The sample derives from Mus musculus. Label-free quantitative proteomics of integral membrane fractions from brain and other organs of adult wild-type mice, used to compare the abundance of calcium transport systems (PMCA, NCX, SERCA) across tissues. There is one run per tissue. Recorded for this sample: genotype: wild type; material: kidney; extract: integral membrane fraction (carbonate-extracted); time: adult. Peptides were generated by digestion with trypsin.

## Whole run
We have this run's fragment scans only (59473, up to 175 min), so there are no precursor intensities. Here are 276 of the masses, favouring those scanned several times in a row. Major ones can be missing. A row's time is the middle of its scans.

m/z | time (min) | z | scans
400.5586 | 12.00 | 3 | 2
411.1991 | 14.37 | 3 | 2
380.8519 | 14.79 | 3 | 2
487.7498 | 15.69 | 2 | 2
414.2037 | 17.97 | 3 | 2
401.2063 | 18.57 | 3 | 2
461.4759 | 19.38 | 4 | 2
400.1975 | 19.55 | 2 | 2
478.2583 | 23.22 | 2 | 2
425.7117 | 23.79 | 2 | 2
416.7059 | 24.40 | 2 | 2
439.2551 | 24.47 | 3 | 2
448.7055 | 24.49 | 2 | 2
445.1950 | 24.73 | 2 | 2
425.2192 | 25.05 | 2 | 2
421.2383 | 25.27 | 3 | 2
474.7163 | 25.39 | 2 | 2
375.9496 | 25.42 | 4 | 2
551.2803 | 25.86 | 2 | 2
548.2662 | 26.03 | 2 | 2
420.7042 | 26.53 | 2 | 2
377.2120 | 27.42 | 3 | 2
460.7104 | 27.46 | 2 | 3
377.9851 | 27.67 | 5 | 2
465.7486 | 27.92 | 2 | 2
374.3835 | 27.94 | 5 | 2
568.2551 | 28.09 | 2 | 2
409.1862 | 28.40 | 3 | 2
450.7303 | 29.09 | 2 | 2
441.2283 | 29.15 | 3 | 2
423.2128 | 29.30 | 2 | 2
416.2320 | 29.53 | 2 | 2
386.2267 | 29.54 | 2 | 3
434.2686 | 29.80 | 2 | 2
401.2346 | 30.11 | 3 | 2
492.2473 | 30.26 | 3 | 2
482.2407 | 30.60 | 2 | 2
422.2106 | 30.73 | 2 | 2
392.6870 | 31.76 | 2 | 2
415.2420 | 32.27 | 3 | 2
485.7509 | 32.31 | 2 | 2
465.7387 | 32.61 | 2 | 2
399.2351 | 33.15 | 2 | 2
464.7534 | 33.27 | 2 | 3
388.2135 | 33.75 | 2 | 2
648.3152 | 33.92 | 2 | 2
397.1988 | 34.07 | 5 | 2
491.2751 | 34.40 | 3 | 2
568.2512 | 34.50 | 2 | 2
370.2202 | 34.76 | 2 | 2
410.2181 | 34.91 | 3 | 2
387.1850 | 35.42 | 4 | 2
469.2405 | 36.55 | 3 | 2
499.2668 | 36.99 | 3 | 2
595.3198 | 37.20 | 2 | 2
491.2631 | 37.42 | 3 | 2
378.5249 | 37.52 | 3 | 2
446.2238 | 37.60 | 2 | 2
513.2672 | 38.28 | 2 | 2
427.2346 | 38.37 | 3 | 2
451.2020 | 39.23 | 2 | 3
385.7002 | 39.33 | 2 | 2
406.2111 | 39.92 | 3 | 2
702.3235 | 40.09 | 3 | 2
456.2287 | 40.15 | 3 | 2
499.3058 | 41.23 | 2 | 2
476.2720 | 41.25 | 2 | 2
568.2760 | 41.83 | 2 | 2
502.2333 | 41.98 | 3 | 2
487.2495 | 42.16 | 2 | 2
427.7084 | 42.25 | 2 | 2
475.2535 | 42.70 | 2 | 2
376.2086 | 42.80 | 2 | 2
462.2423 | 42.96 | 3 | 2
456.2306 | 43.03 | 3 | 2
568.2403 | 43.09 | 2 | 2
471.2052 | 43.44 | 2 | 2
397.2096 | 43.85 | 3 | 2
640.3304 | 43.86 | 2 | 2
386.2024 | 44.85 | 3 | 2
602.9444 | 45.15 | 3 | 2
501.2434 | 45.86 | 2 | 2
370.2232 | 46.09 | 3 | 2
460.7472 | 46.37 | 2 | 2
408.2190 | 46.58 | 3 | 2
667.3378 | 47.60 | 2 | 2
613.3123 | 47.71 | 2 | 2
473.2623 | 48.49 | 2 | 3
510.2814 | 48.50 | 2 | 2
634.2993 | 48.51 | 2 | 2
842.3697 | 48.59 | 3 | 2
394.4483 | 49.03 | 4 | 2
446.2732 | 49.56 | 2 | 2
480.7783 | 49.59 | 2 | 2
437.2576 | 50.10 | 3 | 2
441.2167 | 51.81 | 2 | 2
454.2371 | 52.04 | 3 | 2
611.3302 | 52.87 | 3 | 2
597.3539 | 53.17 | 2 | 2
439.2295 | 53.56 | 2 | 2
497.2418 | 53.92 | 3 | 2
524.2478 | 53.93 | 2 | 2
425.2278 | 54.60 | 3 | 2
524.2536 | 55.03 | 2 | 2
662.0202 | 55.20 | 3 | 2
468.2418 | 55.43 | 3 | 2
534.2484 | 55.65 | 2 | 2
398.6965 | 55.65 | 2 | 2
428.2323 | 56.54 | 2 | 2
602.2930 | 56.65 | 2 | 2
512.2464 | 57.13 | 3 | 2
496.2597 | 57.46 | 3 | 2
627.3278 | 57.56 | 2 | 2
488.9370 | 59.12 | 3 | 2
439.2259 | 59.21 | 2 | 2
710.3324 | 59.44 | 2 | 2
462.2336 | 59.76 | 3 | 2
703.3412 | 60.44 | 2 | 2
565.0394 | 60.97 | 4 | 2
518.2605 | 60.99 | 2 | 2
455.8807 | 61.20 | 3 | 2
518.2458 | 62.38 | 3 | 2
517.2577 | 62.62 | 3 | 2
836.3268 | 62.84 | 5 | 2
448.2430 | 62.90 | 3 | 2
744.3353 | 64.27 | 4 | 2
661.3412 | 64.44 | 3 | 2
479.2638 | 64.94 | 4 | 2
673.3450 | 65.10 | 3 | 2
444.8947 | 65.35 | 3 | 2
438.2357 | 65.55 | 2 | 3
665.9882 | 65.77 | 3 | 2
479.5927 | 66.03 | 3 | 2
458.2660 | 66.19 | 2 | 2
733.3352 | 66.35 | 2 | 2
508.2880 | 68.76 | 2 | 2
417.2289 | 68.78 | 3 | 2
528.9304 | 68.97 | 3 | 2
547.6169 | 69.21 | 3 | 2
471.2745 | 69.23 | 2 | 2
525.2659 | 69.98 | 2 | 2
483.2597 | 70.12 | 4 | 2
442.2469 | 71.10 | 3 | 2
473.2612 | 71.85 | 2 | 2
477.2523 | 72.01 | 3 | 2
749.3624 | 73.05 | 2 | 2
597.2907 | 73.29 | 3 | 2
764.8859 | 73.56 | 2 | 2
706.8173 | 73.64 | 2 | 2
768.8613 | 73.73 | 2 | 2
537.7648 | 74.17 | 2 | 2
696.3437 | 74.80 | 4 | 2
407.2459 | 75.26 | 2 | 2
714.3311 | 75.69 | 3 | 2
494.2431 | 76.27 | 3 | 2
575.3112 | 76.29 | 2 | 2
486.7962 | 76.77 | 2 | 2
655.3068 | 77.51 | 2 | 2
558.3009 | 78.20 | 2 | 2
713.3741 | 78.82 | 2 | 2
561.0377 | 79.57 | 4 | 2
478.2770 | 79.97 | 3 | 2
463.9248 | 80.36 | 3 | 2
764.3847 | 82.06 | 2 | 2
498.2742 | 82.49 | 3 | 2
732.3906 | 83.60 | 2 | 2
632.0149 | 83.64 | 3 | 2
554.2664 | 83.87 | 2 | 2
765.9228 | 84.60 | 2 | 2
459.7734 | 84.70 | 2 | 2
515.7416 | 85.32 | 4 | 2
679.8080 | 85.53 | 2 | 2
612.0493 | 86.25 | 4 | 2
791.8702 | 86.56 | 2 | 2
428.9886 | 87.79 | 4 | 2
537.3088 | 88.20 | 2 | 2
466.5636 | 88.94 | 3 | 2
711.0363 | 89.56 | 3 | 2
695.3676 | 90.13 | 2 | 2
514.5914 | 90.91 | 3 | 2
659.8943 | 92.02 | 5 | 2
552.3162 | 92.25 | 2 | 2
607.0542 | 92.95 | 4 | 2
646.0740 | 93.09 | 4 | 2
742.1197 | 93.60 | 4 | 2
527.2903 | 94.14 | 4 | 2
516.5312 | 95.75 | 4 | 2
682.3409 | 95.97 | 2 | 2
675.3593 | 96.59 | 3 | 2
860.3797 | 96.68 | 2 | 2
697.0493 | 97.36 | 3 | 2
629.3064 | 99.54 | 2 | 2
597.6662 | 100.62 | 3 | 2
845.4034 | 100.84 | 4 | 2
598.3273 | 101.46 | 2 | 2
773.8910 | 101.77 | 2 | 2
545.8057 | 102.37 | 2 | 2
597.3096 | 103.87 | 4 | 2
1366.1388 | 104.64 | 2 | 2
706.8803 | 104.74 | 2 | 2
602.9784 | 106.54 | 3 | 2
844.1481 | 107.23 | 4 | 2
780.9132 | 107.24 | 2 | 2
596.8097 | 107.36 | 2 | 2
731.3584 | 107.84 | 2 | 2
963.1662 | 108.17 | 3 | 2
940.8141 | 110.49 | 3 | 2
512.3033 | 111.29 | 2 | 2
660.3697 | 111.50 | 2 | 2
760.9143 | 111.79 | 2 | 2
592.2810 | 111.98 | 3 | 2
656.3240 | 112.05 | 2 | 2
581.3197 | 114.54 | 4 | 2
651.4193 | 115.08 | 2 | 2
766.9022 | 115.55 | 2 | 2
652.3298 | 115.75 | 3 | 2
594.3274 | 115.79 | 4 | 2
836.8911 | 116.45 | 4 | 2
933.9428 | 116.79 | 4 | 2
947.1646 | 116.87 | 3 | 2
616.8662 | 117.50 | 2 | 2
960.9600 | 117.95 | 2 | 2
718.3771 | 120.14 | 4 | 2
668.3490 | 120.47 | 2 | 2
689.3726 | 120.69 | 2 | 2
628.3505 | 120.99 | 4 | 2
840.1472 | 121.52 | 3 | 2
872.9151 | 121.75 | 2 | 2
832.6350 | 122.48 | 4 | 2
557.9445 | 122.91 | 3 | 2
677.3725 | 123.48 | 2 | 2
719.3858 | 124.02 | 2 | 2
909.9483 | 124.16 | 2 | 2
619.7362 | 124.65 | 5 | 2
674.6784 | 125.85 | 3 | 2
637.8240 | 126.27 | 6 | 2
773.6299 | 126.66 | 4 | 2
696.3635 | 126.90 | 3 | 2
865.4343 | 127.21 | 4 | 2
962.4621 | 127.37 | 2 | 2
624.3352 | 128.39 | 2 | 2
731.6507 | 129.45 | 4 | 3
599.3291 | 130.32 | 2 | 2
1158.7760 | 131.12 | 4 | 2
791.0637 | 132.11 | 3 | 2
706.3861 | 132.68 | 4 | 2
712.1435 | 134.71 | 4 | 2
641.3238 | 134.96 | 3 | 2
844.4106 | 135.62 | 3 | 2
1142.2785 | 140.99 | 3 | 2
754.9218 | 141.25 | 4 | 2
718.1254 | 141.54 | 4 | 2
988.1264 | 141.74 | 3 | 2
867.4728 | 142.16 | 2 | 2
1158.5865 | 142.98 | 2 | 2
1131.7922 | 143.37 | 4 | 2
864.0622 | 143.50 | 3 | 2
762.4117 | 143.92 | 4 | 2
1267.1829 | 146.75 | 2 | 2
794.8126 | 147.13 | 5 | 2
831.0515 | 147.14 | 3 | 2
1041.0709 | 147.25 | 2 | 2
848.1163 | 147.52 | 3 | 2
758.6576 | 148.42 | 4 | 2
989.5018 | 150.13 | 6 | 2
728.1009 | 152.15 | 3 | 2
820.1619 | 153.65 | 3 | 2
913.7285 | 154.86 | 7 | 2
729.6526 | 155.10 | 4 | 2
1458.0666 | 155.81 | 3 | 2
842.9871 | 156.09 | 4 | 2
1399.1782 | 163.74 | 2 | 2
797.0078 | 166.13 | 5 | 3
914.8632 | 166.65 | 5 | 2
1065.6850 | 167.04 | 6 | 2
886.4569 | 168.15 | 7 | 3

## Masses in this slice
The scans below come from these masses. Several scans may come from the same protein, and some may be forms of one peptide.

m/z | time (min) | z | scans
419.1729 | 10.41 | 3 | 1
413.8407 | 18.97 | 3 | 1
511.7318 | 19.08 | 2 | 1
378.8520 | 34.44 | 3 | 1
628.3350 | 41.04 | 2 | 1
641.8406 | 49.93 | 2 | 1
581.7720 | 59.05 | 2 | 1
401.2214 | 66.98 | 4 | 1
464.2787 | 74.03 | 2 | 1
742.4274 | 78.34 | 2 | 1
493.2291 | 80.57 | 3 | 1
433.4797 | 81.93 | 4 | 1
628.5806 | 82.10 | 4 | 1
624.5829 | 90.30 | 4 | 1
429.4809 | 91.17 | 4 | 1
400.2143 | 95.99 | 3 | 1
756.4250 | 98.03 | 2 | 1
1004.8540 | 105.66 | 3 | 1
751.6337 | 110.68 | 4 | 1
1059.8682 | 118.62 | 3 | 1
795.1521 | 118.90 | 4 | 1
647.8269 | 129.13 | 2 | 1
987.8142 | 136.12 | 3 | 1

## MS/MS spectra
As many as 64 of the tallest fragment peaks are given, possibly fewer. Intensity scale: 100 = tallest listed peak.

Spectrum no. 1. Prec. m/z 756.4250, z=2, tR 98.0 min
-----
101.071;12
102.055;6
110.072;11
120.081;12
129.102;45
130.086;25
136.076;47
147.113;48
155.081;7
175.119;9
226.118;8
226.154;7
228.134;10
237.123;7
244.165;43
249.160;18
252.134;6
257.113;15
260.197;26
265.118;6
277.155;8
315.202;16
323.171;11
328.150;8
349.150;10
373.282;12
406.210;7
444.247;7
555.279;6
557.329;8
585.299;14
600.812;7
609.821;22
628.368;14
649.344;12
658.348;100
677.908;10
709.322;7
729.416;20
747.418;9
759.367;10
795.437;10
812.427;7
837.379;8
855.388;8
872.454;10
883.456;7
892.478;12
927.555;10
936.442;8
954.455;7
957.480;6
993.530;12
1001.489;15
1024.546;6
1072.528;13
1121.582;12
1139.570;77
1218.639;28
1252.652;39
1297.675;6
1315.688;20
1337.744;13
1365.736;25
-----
Ranked matches: {"(fo)-EVATRPLTQDLLK": 0.85}
Protein: Villin-1 (Vil1, Q62468)
What each peak is: Q immonium at 101.071, E immonium at 102.055, y1-H2O at 129.102, y1-NH3 at 130.086, y1 at 147.113, b2 at 257.113, y2 at 260.197, b3 at 328.150, y3 at 373.282, internal PLTQD at 555.279, b5 at 585.299, y11++ at 628.368, y12++ at 677.908, precursor-H2O++ at 747.418, b7 at 795.437, y8 at 927.555, b9 at 1024.546, b10 at 1139.570, b11 at 1252.652, a12 at 1337.744, b12 at 1365.736

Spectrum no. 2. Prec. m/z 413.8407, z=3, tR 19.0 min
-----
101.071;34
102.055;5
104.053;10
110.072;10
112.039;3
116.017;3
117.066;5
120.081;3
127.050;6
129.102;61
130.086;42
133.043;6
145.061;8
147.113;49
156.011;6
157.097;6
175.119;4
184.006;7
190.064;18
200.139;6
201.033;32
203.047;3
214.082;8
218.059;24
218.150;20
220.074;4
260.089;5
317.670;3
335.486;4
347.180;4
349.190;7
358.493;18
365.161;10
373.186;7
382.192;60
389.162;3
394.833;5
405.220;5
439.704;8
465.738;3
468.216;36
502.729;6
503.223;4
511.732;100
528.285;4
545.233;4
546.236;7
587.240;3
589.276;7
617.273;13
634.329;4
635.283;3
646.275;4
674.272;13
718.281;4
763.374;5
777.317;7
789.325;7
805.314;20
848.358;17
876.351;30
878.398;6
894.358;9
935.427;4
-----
Ranked matches: {"GC(cam)SGDEREMAK": 0.99}
Protein: Villin-1 (Vil1, Q62468)
What each peak is: E immonium at 102.055, M immonium at 104.053, internal SG-CO at 117.066, internal SG-H2O at 127.050, y1-H2O at 129.102, y1-NH3 at 130.086, C(cam) immonium at 133.043, internal SG at 145.061, y1 at 147.113, a2 at 190.064, y2-H2O at 200.139, b2 at 218.059, y2 at 218.150, internal SGD at 260.089, y5++ at 317.670, y3 at 349.190, y6-H2O++ at 373.186, y6++ at 382.192, y10+++ at 394.833, y7++ at 439.704, y8++ at 468.216, y9-H2O++ at 502.729, y9-NH3++ at 503.223, y9++ at 511.732, internal EREM at 546.236, y5 at 634.329, y6 at 763.374, y7 at 878.398, y8 at 935.427

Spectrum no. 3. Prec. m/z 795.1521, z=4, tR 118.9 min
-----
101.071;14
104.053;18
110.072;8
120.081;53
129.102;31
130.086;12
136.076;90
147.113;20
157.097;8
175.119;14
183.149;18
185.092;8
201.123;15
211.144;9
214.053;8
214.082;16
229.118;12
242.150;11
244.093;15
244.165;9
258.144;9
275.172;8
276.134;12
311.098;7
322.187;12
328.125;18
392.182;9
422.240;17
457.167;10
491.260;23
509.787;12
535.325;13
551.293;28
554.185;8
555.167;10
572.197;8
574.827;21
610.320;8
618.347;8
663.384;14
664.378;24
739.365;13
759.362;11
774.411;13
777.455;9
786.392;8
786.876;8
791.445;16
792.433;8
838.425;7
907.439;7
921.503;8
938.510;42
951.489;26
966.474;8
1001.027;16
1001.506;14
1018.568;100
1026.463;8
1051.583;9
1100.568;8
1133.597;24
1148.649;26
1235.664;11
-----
Ranked matches: {"AKQYPPSTQVEVQNDGAESPIFQQLFQK": 0.99}
Protein: Villin-1 (Vil1, Q62468)
What each peak is: Q immonium at 101.071, F immonium at 120.081, y1-H2O at 129.102, y1-NH3 at 130.086, Y immonium at 136.076, y1 at 147.113, internal PS-CO at 157.097, internal PI-CO at 183.149, internal PS at 185.092, internal VE-CO at 201.123, internal PI at 211.144, internal VE at 229.118, internal QL at 242.150, internal DGA at 244.093, y2-NH3 at 258.144, y2 at 275.172, internal FQ at 276.134, y3 at 422.240, b4 at 491.260, y4 at 535.325, y9++ at 574.827, internal PPSTQV at 610.320, y10++ at 618.347, y5 at 663.384, y6-NH3 at 774.411, y6 at 791.445, b17++ at 907.439, y7 at 938.510, y17-NH3++ at 966.474, b9 at 1001.506, y8 at 1051.583, b10 at 1100.568, y9 at 1148.649

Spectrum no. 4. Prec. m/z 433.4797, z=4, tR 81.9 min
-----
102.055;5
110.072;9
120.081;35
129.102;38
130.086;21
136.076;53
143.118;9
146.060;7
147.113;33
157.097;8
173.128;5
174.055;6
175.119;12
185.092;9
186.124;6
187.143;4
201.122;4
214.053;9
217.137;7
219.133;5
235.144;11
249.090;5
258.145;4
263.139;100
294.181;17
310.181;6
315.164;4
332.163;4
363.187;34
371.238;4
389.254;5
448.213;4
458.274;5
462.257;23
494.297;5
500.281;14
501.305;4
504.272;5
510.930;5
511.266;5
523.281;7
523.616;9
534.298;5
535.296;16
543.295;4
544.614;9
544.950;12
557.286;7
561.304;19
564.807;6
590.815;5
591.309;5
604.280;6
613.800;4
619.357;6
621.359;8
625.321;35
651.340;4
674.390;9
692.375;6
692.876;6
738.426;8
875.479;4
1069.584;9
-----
Ranked matches: {"VTM(ox)GKEPPHLMSIFK": 0.99}
Protein: Villin-1 (Vil1, Q62468)
What each peak is: E immonium at 102.055, H immonium at 110.072, F immonium at 120.081, y1-H2O at 129.102, y1-NH3 at 130.086, y1 at 147.113, a2 at 173.128, b2 at 201.122, y2 at 294.181, internal GKE at 315.164, internal LMS at 332.163, y4 at 494.297, y13+++ at 510.930, y13+++ M+1 at 511.266, y9++ at 535.296, y14+++ at 544.614, y14+++ M+1 at 544.950, y10-H2O++ at 590.815, y10-NH3++ at 591.309, y12++ at 692.375, y12++ M+1 at 692.876, y6 at 738.426, y7 at 875.479, y9 at 1069.584
Looks chimeric with: KFLDGIYVSEK [z=3] - y3 at 363.187, b3 at 389.254, y4 at 462.257, b5 at 561.304, y5 at 625.321, b6 at 674.390

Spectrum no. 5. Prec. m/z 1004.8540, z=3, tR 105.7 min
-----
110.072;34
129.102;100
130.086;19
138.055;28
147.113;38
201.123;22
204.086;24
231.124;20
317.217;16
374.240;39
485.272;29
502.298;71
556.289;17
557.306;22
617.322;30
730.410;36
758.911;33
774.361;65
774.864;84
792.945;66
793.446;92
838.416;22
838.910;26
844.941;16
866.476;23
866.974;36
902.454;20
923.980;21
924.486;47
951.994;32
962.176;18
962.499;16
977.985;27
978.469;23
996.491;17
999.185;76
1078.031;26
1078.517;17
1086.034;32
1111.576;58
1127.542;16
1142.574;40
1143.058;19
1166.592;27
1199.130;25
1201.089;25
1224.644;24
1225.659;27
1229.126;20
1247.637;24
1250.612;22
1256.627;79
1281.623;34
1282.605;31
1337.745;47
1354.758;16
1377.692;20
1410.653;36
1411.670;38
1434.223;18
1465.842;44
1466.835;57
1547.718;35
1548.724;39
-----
Ranked matches: {"EVATRPLTQDLLKHEDC(cam)YILDQGGLK": 0.99}
Protein: Villin-1 (Vil1, Q62468)
What each peak is: H immonium at 110.072, y1-H2O at 129.102, y1-NH3 at 130.086, y1 at 147.113, a2 at 201.123, y3 at 317.217, y4 at 374.240, y5-NH3 at 485.272, y5 at 502.298, b10++ at 556.289, b5 at 557.306, y6 at 617.322, y7 at 730.410, y13++ at 774.361, y13++ M+1 at 774.864, b14-H2O++ at 792.945, b14-NH3++ at 793.446, y14++ at 838.416, y14++ M+1 at 838.910, b15++ at 866.476, b15++ M+1 at 866.974, b16++ at 923.980, b16++ M+1 at 924.486, precursor-NH3+++ at 999.185, b10 at 1111.576, y10 at 1166.592, b11 at 1224.644, b21-NH3++ at 1247.637, y11 at 1281.623, b12 at 1337.745, y12 at 1410.653, b13 at 1465.842, b13 M+1 at 1466.835, y13 at 1547.718, y13 M+1 at 1548.724

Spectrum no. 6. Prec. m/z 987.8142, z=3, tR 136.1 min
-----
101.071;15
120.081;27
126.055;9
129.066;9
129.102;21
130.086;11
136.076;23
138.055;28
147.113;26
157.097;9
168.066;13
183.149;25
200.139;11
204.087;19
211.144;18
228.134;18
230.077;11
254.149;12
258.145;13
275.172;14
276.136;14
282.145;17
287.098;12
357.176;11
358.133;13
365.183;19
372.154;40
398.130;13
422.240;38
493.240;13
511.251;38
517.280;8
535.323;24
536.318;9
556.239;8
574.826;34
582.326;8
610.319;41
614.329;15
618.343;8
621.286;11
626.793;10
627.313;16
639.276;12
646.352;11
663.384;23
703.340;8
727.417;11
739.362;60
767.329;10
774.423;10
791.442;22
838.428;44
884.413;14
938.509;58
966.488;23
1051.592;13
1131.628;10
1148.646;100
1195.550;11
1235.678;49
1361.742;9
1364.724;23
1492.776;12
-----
Against scan 3, the neutral mass is about 216.16 Da lighter. Shared peaks include scan 3's y4, y5, y6, y7, y8, y9, y9++ and y10++. Moved by the same mass: scan 3's b10 to 884.413 (b8 here).
Ranked matches: {"(pyro)-QYPPSTQVEVQNDGAESPIFQQLFQK": 0.99}
Protein: Villin-1 (Vil1, Q62468)
What each peak is: Q immonium at 101.071, F immonium at 120.081, internal GA at 129.066, y1-H2O at 129.102, y1-NH3 at 130.086, Y immonium at 136.076, y1 at 147.113, internal PI-CO at 183.149, internal QV-CO at 200.139, internal PI at 211.144, internal QV at 228.134, internal ND at 230.077, y2-NH3 at 258.145, y2 at 275.172, internal FQ at 276.136, internal PPS at 282.145, internal NDG at 287.098, internal QVE at 357.176, internal QND at 358.133, b3 at 372.154, y3 at 422.240, internal PPSTQ at 511.251, internal IFQQ at 517.280, y4 at 535.323, b5 at 556.239, y9++ at 574.826, internal PPSTQV at 610.319, internal PIFQQ at 614.329, y10++ at 618.343, b6-H2O at 639.276, y5-NH3 at 646.352, y5 at 663.384, internal PIFQQL at 727.417, b7-H2O at 767.329, y6 at 791.442, b8 at 884.413, y7 at 938.509, y17-NH3++ at 966.488, y8 at 1051.592, y9-NH3 at 1131.628, y9 at 1148.646, y10 at 1235.678, y11 at 1364.724, y13 at 1492.776

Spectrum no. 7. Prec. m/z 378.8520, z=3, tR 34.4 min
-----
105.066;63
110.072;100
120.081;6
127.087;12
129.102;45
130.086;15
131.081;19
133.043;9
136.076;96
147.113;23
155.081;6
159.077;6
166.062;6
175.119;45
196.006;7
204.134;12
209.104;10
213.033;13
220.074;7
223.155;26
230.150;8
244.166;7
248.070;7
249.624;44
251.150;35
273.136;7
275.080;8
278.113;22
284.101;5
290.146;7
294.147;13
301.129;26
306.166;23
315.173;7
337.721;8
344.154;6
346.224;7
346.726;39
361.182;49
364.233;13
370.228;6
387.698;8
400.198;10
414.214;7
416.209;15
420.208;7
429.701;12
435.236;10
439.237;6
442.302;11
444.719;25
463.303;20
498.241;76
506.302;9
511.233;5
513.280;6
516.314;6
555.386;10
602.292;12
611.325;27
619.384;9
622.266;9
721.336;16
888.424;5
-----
Ranked matches: {"LYHVSDSEGK": 0.99}
Protein: Villin-1 (Vil1, Q62468)
What each peak is: H immonium at 110.072, y1-H2O at 129.102, y1-NH3 at 130.086, Y immonium at 136.076, y1 at 147.113, y2 at 204.134, internal YHV at 400.198, b3 at 414.214, y4 at 420.208, y8++ at 429.701, y9++ at 511.233, b4 at 513.280, y6 at 622.266, y7 at 721.336

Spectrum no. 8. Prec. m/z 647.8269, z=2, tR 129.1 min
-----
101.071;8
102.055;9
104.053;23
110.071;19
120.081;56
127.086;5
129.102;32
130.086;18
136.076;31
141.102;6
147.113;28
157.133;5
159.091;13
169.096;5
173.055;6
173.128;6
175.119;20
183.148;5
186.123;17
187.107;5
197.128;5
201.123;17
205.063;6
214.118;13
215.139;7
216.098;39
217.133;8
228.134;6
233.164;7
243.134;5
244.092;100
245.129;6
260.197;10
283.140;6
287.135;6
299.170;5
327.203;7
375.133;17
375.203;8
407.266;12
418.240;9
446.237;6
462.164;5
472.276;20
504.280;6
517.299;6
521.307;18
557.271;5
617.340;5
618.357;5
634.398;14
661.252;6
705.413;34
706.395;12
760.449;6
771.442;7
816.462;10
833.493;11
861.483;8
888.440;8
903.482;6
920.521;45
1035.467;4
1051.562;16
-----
Ranked matches: {"(fo)-SGAMSQALNFIK": 0.90}
Protein: Villin-1 (Vil1, Q62468)
What each peak is: Q immonium at 101.071, M immonium at 104.053, F immonium at 120.081, y1-H2O at 129.102, y1-NH3 at 130.086, y1 at 147.113, b2 at 173.055, a3 at 216.098, internal LN at 228.134, b3 at 244.092, y2 at 260.197, internal SQA at 287.135, internal ALN at 299.170, b4 at 375.133, internal LNF at 375.203, y3 at 407.266, internal ALNF at 446.237, b5 at 462.164, y4-NH3 at 504.280, y4 at 521.307, y5 at 634.398, b7 at 661.252, y7-NH3 at 816.462, y7 at 833.493, y8-NH3 at 903.482, y8 at 920.521, b10 at 1035.467, y9 at 1051.562

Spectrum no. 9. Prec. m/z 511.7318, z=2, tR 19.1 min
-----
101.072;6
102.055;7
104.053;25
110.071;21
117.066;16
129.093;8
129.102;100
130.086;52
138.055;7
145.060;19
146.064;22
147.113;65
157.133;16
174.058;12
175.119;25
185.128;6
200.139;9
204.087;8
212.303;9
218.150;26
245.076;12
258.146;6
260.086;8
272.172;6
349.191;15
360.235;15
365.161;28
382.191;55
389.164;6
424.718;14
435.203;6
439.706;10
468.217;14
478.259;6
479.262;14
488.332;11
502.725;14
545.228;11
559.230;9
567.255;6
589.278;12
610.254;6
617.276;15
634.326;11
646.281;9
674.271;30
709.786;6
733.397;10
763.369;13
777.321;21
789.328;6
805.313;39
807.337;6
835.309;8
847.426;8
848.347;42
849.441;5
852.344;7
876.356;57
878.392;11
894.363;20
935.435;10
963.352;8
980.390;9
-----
Compared with scan 2, this peptide measures about 217.05 Da lighter. Recurring here: that scan's y3, y5, y6, y6++, y7, y7++, y8 and y8++.
Ranked matches: {"SGDEREMAK": 0.99}
Protein: Villin-1 (Vil1, Q62468)
What each peak is: E immonium at 102.055, M immonium at 104.053, a2 at 117.066, y1-H2O at 129.102, y1-NH3 at 130.086, b2 at 145.060, y1 at 147.113, y2-H2O at 200.139, y2 at 218.150, internal DE at 245.076, b3 at 260.086, y3 at 349.191, y6++ at 382.191, y7++ at 439.706, y8++ at 468.217, precursor-H2O++ at 502.725, b5 at 545.228, y5 at 634.326, a6 at 646.281, b6 at 674.271, y6 at 763.369, a7 at 777.321, b7 at 805.313, b8 at 876.356, y7 at 878.392, y8 at 935.435

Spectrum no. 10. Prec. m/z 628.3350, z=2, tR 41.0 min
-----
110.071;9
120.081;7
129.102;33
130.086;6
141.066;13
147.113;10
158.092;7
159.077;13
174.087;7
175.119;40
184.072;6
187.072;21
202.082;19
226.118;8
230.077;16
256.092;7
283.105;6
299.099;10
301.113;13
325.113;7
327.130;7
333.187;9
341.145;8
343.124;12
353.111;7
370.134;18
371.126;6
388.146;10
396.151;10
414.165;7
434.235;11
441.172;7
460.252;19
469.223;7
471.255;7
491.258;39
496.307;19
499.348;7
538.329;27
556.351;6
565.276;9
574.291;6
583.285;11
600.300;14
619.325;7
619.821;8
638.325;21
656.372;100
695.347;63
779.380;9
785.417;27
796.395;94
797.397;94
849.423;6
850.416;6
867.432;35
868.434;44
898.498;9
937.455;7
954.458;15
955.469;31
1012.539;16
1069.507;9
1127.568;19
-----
Ranked matches: {"KN(deam)NLEPVPSTR": 0.95}
Protein: Villin-1 (Vil1, Q62468)
What each peak is: y1-NH3 at 158.092, y1 at 175.119, b2-H2O at 226.118, b3-NH3 at 341.145, y4 at 460.252, b4 at 471.255, b5 at 600.300, precursor-H2O++ at 619.325, precursor-NH3++ at 619.821, y6 at 656.372, y7 at 785.417, y8 at 898.498, y9 at 1012.539, y10 at 1127.568

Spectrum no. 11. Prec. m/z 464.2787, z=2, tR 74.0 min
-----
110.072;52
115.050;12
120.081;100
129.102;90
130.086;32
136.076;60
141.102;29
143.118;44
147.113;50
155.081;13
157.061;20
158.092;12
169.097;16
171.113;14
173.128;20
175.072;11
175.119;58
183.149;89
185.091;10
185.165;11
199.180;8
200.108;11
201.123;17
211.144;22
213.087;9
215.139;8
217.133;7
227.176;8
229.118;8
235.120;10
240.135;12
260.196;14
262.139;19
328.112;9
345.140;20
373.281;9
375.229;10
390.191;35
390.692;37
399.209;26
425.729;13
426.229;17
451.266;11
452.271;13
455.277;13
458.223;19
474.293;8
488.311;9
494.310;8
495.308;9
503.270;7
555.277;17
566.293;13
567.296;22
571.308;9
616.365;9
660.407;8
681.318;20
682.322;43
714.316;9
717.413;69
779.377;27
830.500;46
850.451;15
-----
Compared with scan 1, the neutral mass is about 584.29 Da lighter. Shared peaks include scan 1's y1, y2 and y3. Moved by the same mass: that scan's b7 to 211.144 (b2 here), b10 to 555.277 (b5 here).
Ranked matches: {"PLTQDLLK": 0.99}
Protein: Villin-1 (Vil1, Q62468)
What each peak is: y1-H2O at 129.102, y1-NH3 at 130.086, y1 at 147.113, a2 at 183.149, b2 at 211.144, y2 at 260.196, internal TQD at 345.140, y3 at 373.281, precursor-H2O++ at 455.277, internal LTQD at 458.223, y4 at 488.311, b5 at 555.277, y5 at 616.365, y6 at 717.413, y7 at 830.500

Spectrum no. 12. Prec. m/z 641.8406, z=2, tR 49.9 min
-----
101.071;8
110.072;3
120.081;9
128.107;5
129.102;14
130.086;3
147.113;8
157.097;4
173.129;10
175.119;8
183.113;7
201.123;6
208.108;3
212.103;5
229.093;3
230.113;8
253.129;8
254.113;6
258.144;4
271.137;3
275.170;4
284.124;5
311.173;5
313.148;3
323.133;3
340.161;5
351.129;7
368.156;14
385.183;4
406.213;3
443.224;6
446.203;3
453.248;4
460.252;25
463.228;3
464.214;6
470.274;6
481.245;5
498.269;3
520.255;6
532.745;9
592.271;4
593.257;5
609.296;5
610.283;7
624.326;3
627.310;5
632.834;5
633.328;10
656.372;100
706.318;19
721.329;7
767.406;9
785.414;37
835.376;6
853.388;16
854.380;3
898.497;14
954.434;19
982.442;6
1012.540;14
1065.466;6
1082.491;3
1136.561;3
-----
Relative to scan 10, the neutral mass is about 27.01 Da heavier. The peaks in common include scan 10's y1, y4, y6, y7, y8 and y9. Moved by the same mass: scan 10's b4 to 498.269, b5 to 627.310.
Ranked matches: {"(fo)-KNNLEPVPSTR": 0.60, "K(fo)NNLEPVPSTR": 0.10}
Protein: Villin-1 (Vil1, Q62468), if the peptide is right
What each peak is for the first candidate: a1 at 129.102, b1 at 157.097, y1 at 175.119, internal NN at 229.093, b2-H2O at 253.129, b2-NH3 at 254.113, b2 at 271.137, b3-NH3 at 368.156, b3 at 385.183, y4-NH3 at 443.224, y4 at 460.252, a4 at 470.274, b4-NH3 at 481.245, b4 at 498.269, b5-H2O at 609.296, b5-NH3 at 610.283, b5 at 627.310, precursor-H2O++ at 632.834, precursor-NH3++ at 633.328, y6 at 656.372, y7-H2O at 767.406, y7 at 785.414, y8 at 898.497, y9 at 1012.540

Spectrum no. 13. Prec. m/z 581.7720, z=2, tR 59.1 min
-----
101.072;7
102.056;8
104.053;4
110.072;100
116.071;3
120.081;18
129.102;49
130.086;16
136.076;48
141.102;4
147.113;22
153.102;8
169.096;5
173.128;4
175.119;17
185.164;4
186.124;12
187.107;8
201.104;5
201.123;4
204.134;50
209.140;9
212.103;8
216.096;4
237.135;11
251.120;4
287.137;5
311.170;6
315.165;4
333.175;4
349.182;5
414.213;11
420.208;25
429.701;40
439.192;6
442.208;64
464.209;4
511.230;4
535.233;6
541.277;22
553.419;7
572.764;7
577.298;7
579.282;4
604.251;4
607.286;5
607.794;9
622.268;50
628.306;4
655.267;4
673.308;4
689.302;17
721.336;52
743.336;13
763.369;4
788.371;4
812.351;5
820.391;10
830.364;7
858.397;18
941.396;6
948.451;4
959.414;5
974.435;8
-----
Against scan 7, this peptide measures about 28.00 Da heavier. Shared peaks include that scan's y1, y2, y4, y6, y7, y8++ and y9++. Shifted by that mass: scan 7's b3 to 442.208, b4 to 541.277.
Ranked matches: {"(fo)-LYHVSDSEGK": 0.90}
Protein: Villin-1 (Vil1, Q62468)
What each peak is: E immonium at 102.056, H immonium at 110.072, y1-H2O at 129.102, y1-NH3 at 130.086, Y immonium at 136.076, y1 at 147.113, y2-H2O at 186.124, y2-NH3 at 187.107, y2 at 204.134, internal HV-CO at 209.140, internal HV at 237.135, b2-H2O at 287.137, y3-H2O at 315.165, y3 at 333.175, a3 at 414.213, y4 at 420.208, y8++ at 429.701, internal HVSD at 439.192, b3 at 442.208, y9++ at 511.230, y5 at 535.233, b4 at 541.277, precursor-H2O++ at 572.764, y6-H2O at 604.251, y6 at 622.268, b5 at 628.306, y7 at 721.336, b6 at 743.336, b7-H2O at 812.351, b7 at 830.364, y8 at 858.397, b8-H2O at 941.396, b8 at 959.414

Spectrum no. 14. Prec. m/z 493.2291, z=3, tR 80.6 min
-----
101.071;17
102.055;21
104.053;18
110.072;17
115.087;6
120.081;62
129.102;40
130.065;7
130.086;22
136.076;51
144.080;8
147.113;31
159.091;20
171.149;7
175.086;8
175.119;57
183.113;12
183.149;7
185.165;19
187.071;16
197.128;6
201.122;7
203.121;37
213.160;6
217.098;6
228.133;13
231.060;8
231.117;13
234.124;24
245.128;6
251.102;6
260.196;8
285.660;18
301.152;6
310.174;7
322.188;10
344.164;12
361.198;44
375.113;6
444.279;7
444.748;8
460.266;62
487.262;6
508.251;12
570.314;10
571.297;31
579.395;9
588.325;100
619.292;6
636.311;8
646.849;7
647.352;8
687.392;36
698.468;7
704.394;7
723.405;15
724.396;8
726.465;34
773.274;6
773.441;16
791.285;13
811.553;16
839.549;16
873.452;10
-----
Ranked matches: {"MVDDGSGEVQVWR": 0.99}
Protein: Villin-1 (Vil1, Q62468)
What each peak is: Q immonium at 101.071, E immonium at 102.055, M immonium at 104.053, W immonium at 159.091, y1 at 175.119, a2 at 203.121, b2 at 231.117, y2 at 361.198, internal DDGS at 375.113, y3 at 460.266, y4-H2O at 570.314, y4-NH3 at 571.297, y4 at 588.325, y5 at 687.392, b8-H2O at 773.274, b8 at 791.285, y7 at 873.452

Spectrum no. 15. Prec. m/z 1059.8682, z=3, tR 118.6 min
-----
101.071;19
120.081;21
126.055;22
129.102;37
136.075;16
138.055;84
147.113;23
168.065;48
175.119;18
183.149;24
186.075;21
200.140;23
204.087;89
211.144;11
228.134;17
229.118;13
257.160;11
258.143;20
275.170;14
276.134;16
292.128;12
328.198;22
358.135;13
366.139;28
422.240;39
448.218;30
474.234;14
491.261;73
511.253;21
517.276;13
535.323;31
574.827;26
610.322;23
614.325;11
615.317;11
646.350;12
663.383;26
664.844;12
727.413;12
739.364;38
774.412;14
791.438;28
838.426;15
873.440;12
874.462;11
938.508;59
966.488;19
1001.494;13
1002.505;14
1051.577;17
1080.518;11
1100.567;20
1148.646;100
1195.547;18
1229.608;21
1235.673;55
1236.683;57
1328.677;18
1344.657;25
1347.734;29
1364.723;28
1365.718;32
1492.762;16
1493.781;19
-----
Same neutral mass as scan 3, in a different charge state and at about the same time. Recurring here: scan 3's y3, y4, y5, y6, y7, y8, y9 and y9++.
Ranked matches: {"AKQYPPSTQVEVQNDGAESPIFQQLFQK": 0.99}
Protein: Villin-1 (Vil1, Q62468)
What each peak is: Q immonium at 101.071, F immonium at 120.081, y1-H2O at 129.102, Y immonium at 136.075, y1 at 147.113, internal PI-CO at 183.149, b2 at 200.140, internal PI at 211.144, internal QV at 228.134, internal VE at 229.118, y2-H2O at 257.160, y2-NH3 at 258.143, y2 at 275.170, internal FQ at 276.134, internal QY at 292.128, b3 at 328.198, internal QND at 358.135, y3 at 422.240, b4-NH3 at 474.234, b4 at 491.261, internal PPSTQ at 511.253, internal KQYP at 517.276, y4 at 535.323, y9++ at 574.827, internal PPSTQV at 610.322, internal PIFQQ at 614.325, b11++ at 615.317, y5-NH3 at 646.350, y5 at 663.383, b12++ at 664.844, internal PIFQQL at 727.413, y6-NH3 at 774.412, y6 at 791.438, b8 at 873.440, y7 at 938.508, y17-NH3++ at 966.488, b9 at 1001.494, b9 M+1 at 1002.505, y8 at 1051.577, y19-NH3++ at 1080.518, b10 at 1100.567, y9 at 1148.646, b11 at 1229.608, y10 at 1235.673, y10 M+1 at 1236.683, b12 at 1328.677, y11 at 1364.723, y11 M+1 at 1365.718, y13 at 1492.762

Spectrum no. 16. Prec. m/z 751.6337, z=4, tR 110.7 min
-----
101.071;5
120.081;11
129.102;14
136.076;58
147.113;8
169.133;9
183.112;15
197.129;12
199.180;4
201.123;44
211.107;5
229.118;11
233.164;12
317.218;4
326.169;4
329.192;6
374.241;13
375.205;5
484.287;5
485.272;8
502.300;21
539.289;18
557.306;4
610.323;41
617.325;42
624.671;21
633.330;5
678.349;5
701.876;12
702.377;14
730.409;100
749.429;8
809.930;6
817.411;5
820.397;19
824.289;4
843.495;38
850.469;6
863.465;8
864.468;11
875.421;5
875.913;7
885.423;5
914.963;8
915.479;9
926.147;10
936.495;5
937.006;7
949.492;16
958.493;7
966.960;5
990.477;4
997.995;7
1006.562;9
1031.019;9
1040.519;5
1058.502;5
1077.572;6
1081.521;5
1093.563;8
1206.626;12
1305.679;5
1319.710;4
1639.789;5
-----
Ranked matches: {"EVATRPLTQDLLKHEDC(triox)YILDQGGLK": 0.35}
Protein: Villin-1 (Vil1, Q62468), if the peptide is right
What each peak is: Q immonium at 101.071, y1-H2O at 129.102, Y immonium at 136.076, y1 at 147.113, a2 at 201.123, b2-H2O at 211.107, b2 at 229.118, y3 at 317.218, internal ATR at 329.192, y4 at 374.241, y5-NH3 at 485.272, y5 at 502.300, b5-H2O at 539.289, b5 at 557.306, y6 at 617.325, y7 at 730.409, b7-H2O at 749.429, y8 at 843.495, b8-H2O at 850.469, b16-NH3++ at 915.479, b17-H2O++ at 990.477, y9 at 1006.562, b10-H2O at 1093.563

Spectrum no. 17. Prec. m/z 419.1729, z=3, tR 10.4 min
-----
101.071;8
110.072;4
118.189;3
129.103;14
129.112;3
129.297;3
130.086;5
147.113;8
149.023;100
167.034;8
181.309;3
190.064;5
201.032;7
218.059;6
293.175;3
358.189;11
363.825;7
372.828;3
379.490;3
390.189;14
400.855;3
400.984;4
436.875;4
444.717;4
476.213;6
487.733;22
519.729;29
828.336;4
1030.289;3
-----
Compared with scan 2, the neutral mass is about 16.00 Da heavier. Shared peaks include that scan's b2 and y1. Shifted by that mass, divided by the ion's charge: scan 2's y6++ to 390.189, y8++ to 476.213, y9++ to 519.729.
Ranked matches: {"GC(cam)SGDEREM(ox)AK": 0.90}
Protein: Villin-1 (Vil1, Q62468)
What each peak is: y1-H2O at 129.103, R immonium at 129.112, y1-NH3 at 130.086, y1 at 147.113, a2 at 190.064, b2 at 218.059, y6-CH4SO++ at 358.189, y6++ at 390.189, y8++ at 476.213, y9-CH4SO++ at 487.733, y9++ at 519.729

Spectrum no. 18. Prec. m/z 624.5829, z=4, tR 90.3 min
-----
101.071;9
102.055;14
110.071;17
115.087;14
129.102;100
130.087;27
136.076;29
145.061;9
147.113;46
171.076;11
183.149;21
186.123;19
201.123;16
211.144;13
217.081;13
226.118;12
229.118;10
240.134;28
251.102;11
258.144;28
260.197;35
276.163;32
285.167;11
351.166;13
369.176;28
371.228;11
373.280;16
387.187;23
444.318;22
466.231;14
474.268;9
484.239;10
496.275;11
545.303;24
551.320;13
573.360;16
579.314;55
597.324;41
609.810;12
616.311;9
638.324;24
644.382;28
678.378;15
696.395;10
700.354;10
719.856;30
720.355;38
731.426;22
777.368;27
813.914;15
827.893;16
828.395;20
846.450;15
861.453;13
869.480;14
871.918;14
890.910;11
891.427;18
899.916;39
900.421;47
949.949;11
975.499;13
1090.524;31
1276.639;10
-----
Ranked matches: {"VEQVKFDALTMHVQPQVAAQQK": 0.90}
Protein: Villin-1 (Vil1, Q62468)
What each peak is: Q immonium at 101.071, E immonium at 102.055, H immonium at 110.071, y1-H2O at 129.102, y1-NH3 at 130.087, y1 at 147.113, a2 at 201.123, b2 at 229.118, y2-NH3 at 258.144, y4 at 474.268, y5 at 545.303, y6 at 644.382, b12++ at 700.354, b14++ at 813.914, b7 at 846.450, y8 at 869.480
Looks chimeric with: EKEPIVGSTDYGKDEDSAEALLK [z=4] - y2 at 260.197, y3 at 373.280, b3 at 387.187, y4 at 444.318, b4 at 484.239, y5 at 573.360, b5 at 597.324, b6 at 696.395, y7 at 731.426, y9 at 975.499, y10 at 1090.524

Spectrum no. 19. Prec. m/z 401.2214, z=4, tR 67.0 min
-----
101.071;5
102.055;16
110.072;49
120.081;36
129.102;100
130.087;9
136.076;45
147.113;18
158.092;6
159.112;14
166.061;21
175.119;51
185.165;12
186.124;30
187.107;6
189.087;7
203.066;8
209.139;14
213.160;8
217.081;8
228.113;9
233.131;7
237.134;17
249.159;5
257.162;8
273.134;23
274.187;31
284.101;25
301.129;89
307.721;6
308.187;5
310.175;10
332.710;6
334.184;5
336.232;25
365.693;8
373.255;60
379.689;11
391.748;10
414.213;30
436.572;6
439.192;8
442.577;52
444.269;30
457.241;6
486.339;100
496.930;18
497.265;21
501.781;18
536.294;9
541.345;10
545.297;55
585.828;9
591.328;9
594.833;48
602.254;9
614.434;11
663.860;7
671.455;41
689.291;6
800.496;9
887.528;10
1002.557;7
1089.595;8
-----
Relative to scan 7, the neutral mass is about 467.32 Da heavier. The peaks in common include that scan's b3. Shifted by that mass: scan 7's y1 to 614.434 (y5 here), y2 to 671.455 (y6 here), y4 to 887.528 (y8 here), y6 to 1089.595 (y10 here).
Ranked matches: {"LYHVSDSEGKLVVR": 0.99}
Protein: Villin-1 (Vil1, Q62468)
What each peak is: E immonium at 102.055, H immonium at 110.072, Y immonium at 136.076, y1-NH3 at 158.092, internal VS-CO at 159.112, y1 at 175.119, internal LV-CO at 185.165, internal GK at 186.124, internal VS at 187.107, internal SE-CO at 189.087, internal SD at 203.066, internal HV-CO at 209.139, internal LV at 213.160, internal SE at 217.081, internal HV at 237.134, a2 at 249.159, y2-NH3 at 257.162, internal YH-CO at 273.134, y2 at 274.187, internal YH at 301.129, y5++ at 307.721, y6++ at 336.232, y3 at 373.255, y7-H2O++ at 391.748, b3 at 414.213, internal HVSD at 439.192, y12+++ at 442.577, y8++ at 444.269, y4 at 486.339, y13+++ at 496.930, y13+++ M+1 at 497.265, y9++ at 501.781, y10-H2O++ at 536.294, y10++ at 545.297, y11-H2O++ at 585.828, y11++ at 594.833, y5 at 614.434, y6 at 671.455, y7 at 800.496, y8 at 887.528, y9 at 1002.557, y10 at 1089.595

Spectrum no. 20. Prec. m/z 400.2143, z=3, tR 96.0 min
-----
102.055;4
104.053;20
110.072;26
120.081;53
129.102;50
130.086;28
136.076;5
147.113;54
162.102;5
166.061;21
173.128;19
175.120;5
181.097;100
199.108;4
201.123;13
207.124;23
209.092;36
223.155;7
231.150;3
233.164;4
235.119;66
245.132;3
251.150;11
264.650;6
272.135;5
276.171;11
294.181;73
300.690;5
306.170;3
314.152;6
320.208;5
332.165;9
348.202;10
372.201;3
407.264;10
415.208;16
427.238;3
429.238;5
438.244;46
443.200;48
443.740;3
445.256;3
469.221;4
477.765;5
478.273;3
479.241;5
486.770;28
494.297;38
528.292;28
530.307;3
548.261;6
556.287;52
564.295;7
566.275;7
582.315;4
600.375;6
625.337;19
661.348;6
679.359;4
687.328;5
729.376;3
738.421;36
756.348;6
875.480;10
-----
Relative to scan 4, the neutral mass is about 532.27 Da lighter. Recurring here: that scan's y1, y2, y4, y6 and y7.
Ranked matches: {"EPPHLMSIFK": 0.99}
Protein: Villin-1 (Vil1, Q62468)
What each peak is: a1 at 102.055, M immonium at 104.053, H immonium at 110.072, F immonium at 120.081, y1-H2O at 129.102, y1-NH3 at 130.086, y1 at 147.113, internal SI-CO at 173.128, a2 at 199.108, internal SI at 201.123, internal PH-CO at 207.124, b2-H2O at 209.092, internal HL-CO at 223.155, internal PH at 235.119, internal LM at 245.132, internal HL at 251.150, y2-H2O at 276.171, y2 at 294.181, internal LMS-H2O at 314.152, internal LMS at 332.165, internal PHL at 348.202, y3 at 407.264, y7-H2O++ at 429.238, y7++ at 438.244, b4-H2O at 443.200, internal PPHL at 445.256, internal HLMS at 469.221, y8-H2O++ at 477.765, internal PHLM at 479.241, y8++ at 486.770, y4 at 494.297, b5-H2O at 556.287, internal PHLMS at 566.275, y5 at 625.337, internal PHLMSI at 679.359, b6-H2O at 687.328, y6 at 738.421, y7 at 875.480

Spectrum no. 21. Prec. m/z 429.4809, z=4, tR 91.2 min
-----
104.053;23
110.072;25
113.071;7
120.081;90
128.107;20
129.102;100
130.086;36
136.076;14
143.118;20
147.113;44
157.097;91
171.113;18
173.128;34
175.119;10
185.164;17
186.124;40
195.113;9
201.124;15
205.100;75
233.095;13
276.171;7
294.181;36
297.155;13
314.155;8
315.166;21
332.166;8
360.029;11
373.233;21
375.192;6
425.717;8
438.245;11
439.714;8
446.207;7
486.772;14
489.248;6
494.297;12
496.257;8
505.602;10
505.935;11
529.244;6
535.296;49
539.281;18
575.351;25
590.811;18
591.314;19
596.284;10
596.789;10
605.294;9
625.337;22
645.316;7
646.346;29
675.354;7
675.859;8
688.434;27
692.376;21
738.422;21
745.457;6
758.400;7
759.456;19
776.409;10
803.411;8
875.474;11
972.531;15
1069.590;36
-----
Against scan 4, the neutral mass is about 16.00 Da lighter. Shared peaks include that scan's y1, y2, y4, y6, y7, y9, y9++ and y12++. Shifted by that mass, divided by the ion's charge: that scan's y13+++ to 505.602, y14+++ to 539.281.
Ranked matches: {"VTMGKEPPHLMSIFK": 0.99}
Protein: Villin-1 (Vil1, Q62468)
What each peak is: M immonium at 104.053, H immonium at 110.072, F immonium at 120.081, y1-H2O at 129.102, y1-NH3 at 130.086, y1 at 147.113, a2 at 173.128, internal GK at 186.124, internal PP at 195.113, b2 at 201.124, internal TM-CO at 205.100, internal TM at 233.095, y2-H2O at 276.171, y2 at 294.181, internal GKE-H2O at 297.155, b3-H2O at 314.155, internal GKE at 315.166, b3 at 332.166, y7++ at 438.245, internal MGKE at 446.207, y8++ at 486.772, b9++ at 489.248, y4 at 494.297, y13+++ at 505.602, y13+++ M+1 at 505.935, y9++ at 535.296, y14+++ at 539.281, y10-H2O++ at 590.811, y10-H2O++ M+1 at 591.314, y5 at 625.337, y12++ at 692.376, y6 at 738.422, y7 at 875.474, y8 at 972.531, y9 at 1069.590

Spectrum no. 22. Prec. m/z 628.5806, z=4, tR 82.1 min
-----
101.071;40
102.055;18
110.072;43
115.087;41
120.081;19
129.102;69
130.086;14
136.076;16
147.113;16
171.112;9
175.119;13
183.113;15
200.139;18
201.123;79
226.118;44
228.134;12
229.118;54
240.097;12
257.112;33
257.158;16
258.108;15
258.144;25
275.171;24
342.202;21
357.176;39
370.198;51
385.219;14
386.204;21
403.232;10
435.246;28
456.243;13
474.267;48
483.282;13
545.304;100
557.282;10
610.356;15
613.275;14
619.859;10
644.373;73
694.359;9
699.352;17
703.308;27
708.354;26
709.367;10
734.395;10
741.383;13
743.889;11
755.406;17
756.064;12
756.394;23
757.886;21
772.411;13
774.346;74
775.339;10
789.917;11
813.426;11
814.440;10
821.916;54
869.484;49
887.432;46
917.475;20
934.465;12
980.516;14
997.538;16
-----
Relative to scan 18, the neutral mass is about 15.99 Da heavier. Shared peaks include that scan's b2, y1, y4, y5, y6 and y8. Shifted by that mass, divided by the ion's charge: that scan's b12++ to 708.354, b14++ to 821.916.
Ranked matches: {"VEQVKFDALTM(ox)HVQPQVAAQQK": 0.99}
Protein: Villin-1 (Vil1, Q62468)
What each peak is: Q immonium at 101.071, E immonium at 102.055, H immonium at 110.072, F immonium at 120.081, y1-H2O at 129.102, y1-NH3 at 130.086, y1 at 147.113, internal VA at 171.112, internal QV-CO at 200.139, a2 at 201.123, internal QP at 226.118, internal QV at 228.134, b2 at 229.118, internal EQ-H2O at 240.097, y2-H2O at 257.158, internal EQ at 258.108, y2-NH3 at 258.144, y2 at 275.171, b3 at 357.176, y3-H2O at 385.219, y3-NH3 at 386.204, y3 at 403.232, y8++ at 435.246, b4 at 456.243, y4 at 474.267, y5 at 545.304, y6 at 644.373, b12-H2O++ at 699.352, b12++ at 708.354, y13++ at 741.383, y7-NH3 at 755.406, b13++ at 757.886, b14++ at 821.916, y8 at 869.484, b8 at 917.475, b16++ at 934.465, y9-NH3 at 980.516, y9 at 997.538

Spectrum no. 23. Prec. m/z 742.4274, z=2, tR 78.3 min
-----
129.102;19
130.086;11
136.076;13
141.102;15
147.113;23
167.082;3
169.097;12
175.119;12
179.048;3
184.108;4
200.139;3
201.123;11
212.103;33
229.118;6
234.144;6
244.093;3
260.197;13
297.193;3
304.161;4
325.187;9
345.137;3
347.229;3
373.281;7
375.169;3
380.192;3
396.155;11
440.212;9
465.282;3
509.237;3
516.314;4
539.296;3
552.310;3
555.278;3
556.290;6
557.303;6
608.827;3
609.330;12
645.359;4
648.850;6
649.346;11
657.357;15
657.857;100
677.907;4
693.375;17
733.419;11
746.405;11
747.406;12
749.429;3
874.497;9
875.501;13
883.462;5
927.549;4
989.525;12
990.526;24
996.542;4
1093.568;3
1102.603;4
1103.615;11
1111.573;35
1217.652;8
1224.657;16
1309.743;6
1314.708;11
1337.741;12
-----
Compared with scan 1, this peptide measures about 28.00 Da lighter. Recurring here: scan 1's y1, y2, y3, y8 and y12++. Shifted by that mass: scan 1's b2 to 229.118, b5 to 557.303, b9 to 996.542, b10 to 1111.573, b11 to 1224.657.
Ranked matches: {"EVATRPLTQDLLK": 0.99}
Protein: Villin-1 (Vil1, Q62468)
What each peak is: y1-H2O at 129.102, y1-NH3 at 130.086, y1 at 147.113, a2 at 201.123, b2 at 229.118, y2 at 260.197, y3 at 373.281, b5-H2O at 539.296, internal PLTQD at 555.278, b10++ at 556.290, b5 at 557.303, y12++ at 677.907, precursor-H2O++ at 733.419, b7-H2O at 749.429, y8 at 927.549, b9 at 996.542, b10-H2O at 1093.568, b10 at 1111.573, b11 at 1224.657, a12 at 1309.743, b12 at 1337.741

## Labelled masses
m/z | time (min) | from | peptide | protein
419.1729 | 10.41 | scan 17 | GC(cam)SGDEREM(ox)AK | Vil1
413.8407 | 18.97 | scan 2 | GC(cam)SGDEREMAK | Vil1
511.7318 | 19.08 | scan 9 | SGDEREMAK | Vil1
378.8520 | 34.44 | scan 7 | LYHVSDSEGK | Vil1
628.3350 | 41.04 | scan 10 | KN(deam)NLEPVPSTR | Vil1
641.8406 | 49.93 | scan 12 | (fo)-KNNLEPVPSTR (uncertain) | Vil1, if the peptide is right
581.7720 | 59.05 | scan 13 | (fo)-LYHVSDSEGK | Vil1
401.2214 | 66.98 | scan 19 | LYHVSDSEGKLVVR | Vil1
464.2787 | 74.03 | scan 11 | PLTQDLLK | Vil1
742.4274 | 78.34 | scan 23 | EVATRPLTQDLLK | Vil1
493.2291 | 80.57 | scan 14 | MVDDGSGEVQVWR | Vil1
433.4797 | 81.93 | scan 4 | VTM(ox)GKEPPHLMSIFK | Vil1
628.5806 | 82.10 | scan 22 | VEQVKFDALTM(ox)HVQPQVAAQQK | Vil1
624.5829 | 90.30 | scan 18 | VEQVKFDALTMHVQPQVAAQQK | Vil1
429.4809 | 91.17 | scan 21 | VTMGKEPPHLMSIFK | Vil1
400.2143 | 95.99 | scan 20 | EPPHLMSIFK | Vil1
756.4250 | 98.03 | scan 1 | (fo)-EVATRPLTQDLLK | Vil1
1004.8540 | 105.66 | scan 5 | EVATRPLTQDLLKHEDC(cam)YILDQGGLK | Vil1
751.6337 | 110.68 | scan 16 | EVATRPLTQDLLKHEDC(triox)YILDQGGLK (only a guess) | Vil1, if the peptide is right
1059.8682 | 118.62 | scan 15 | AKQYPPSTQVEVQNDGAESPIFQQLFQK | Vil1
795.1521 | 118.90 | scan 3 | AKQYPPSTQVEVQNDGAESPIFQQLFQK | Vil1
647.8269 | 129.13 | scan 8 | (fo)-SGAMSQALNFIK | Vil1
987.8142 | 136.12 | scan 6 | (pyro)-QYPPSTQVEVQNDGAESPIFQQLFQK | Vil1

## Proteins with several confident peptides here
- Scans 1, 2, 3, 4, 5, 6, 7, 8, 9, 10, 11, 13, 14, 15, 17, 18, 19, 20, 21, 22 and 23: 15 peptides of Villin-1 (Vil1, Q62468). These scans cover residues 255-294, 309-348, 370-404, 479-493, 506-516 and 561-571 of its 827 residues. Scans 12 and 16 may belong here too.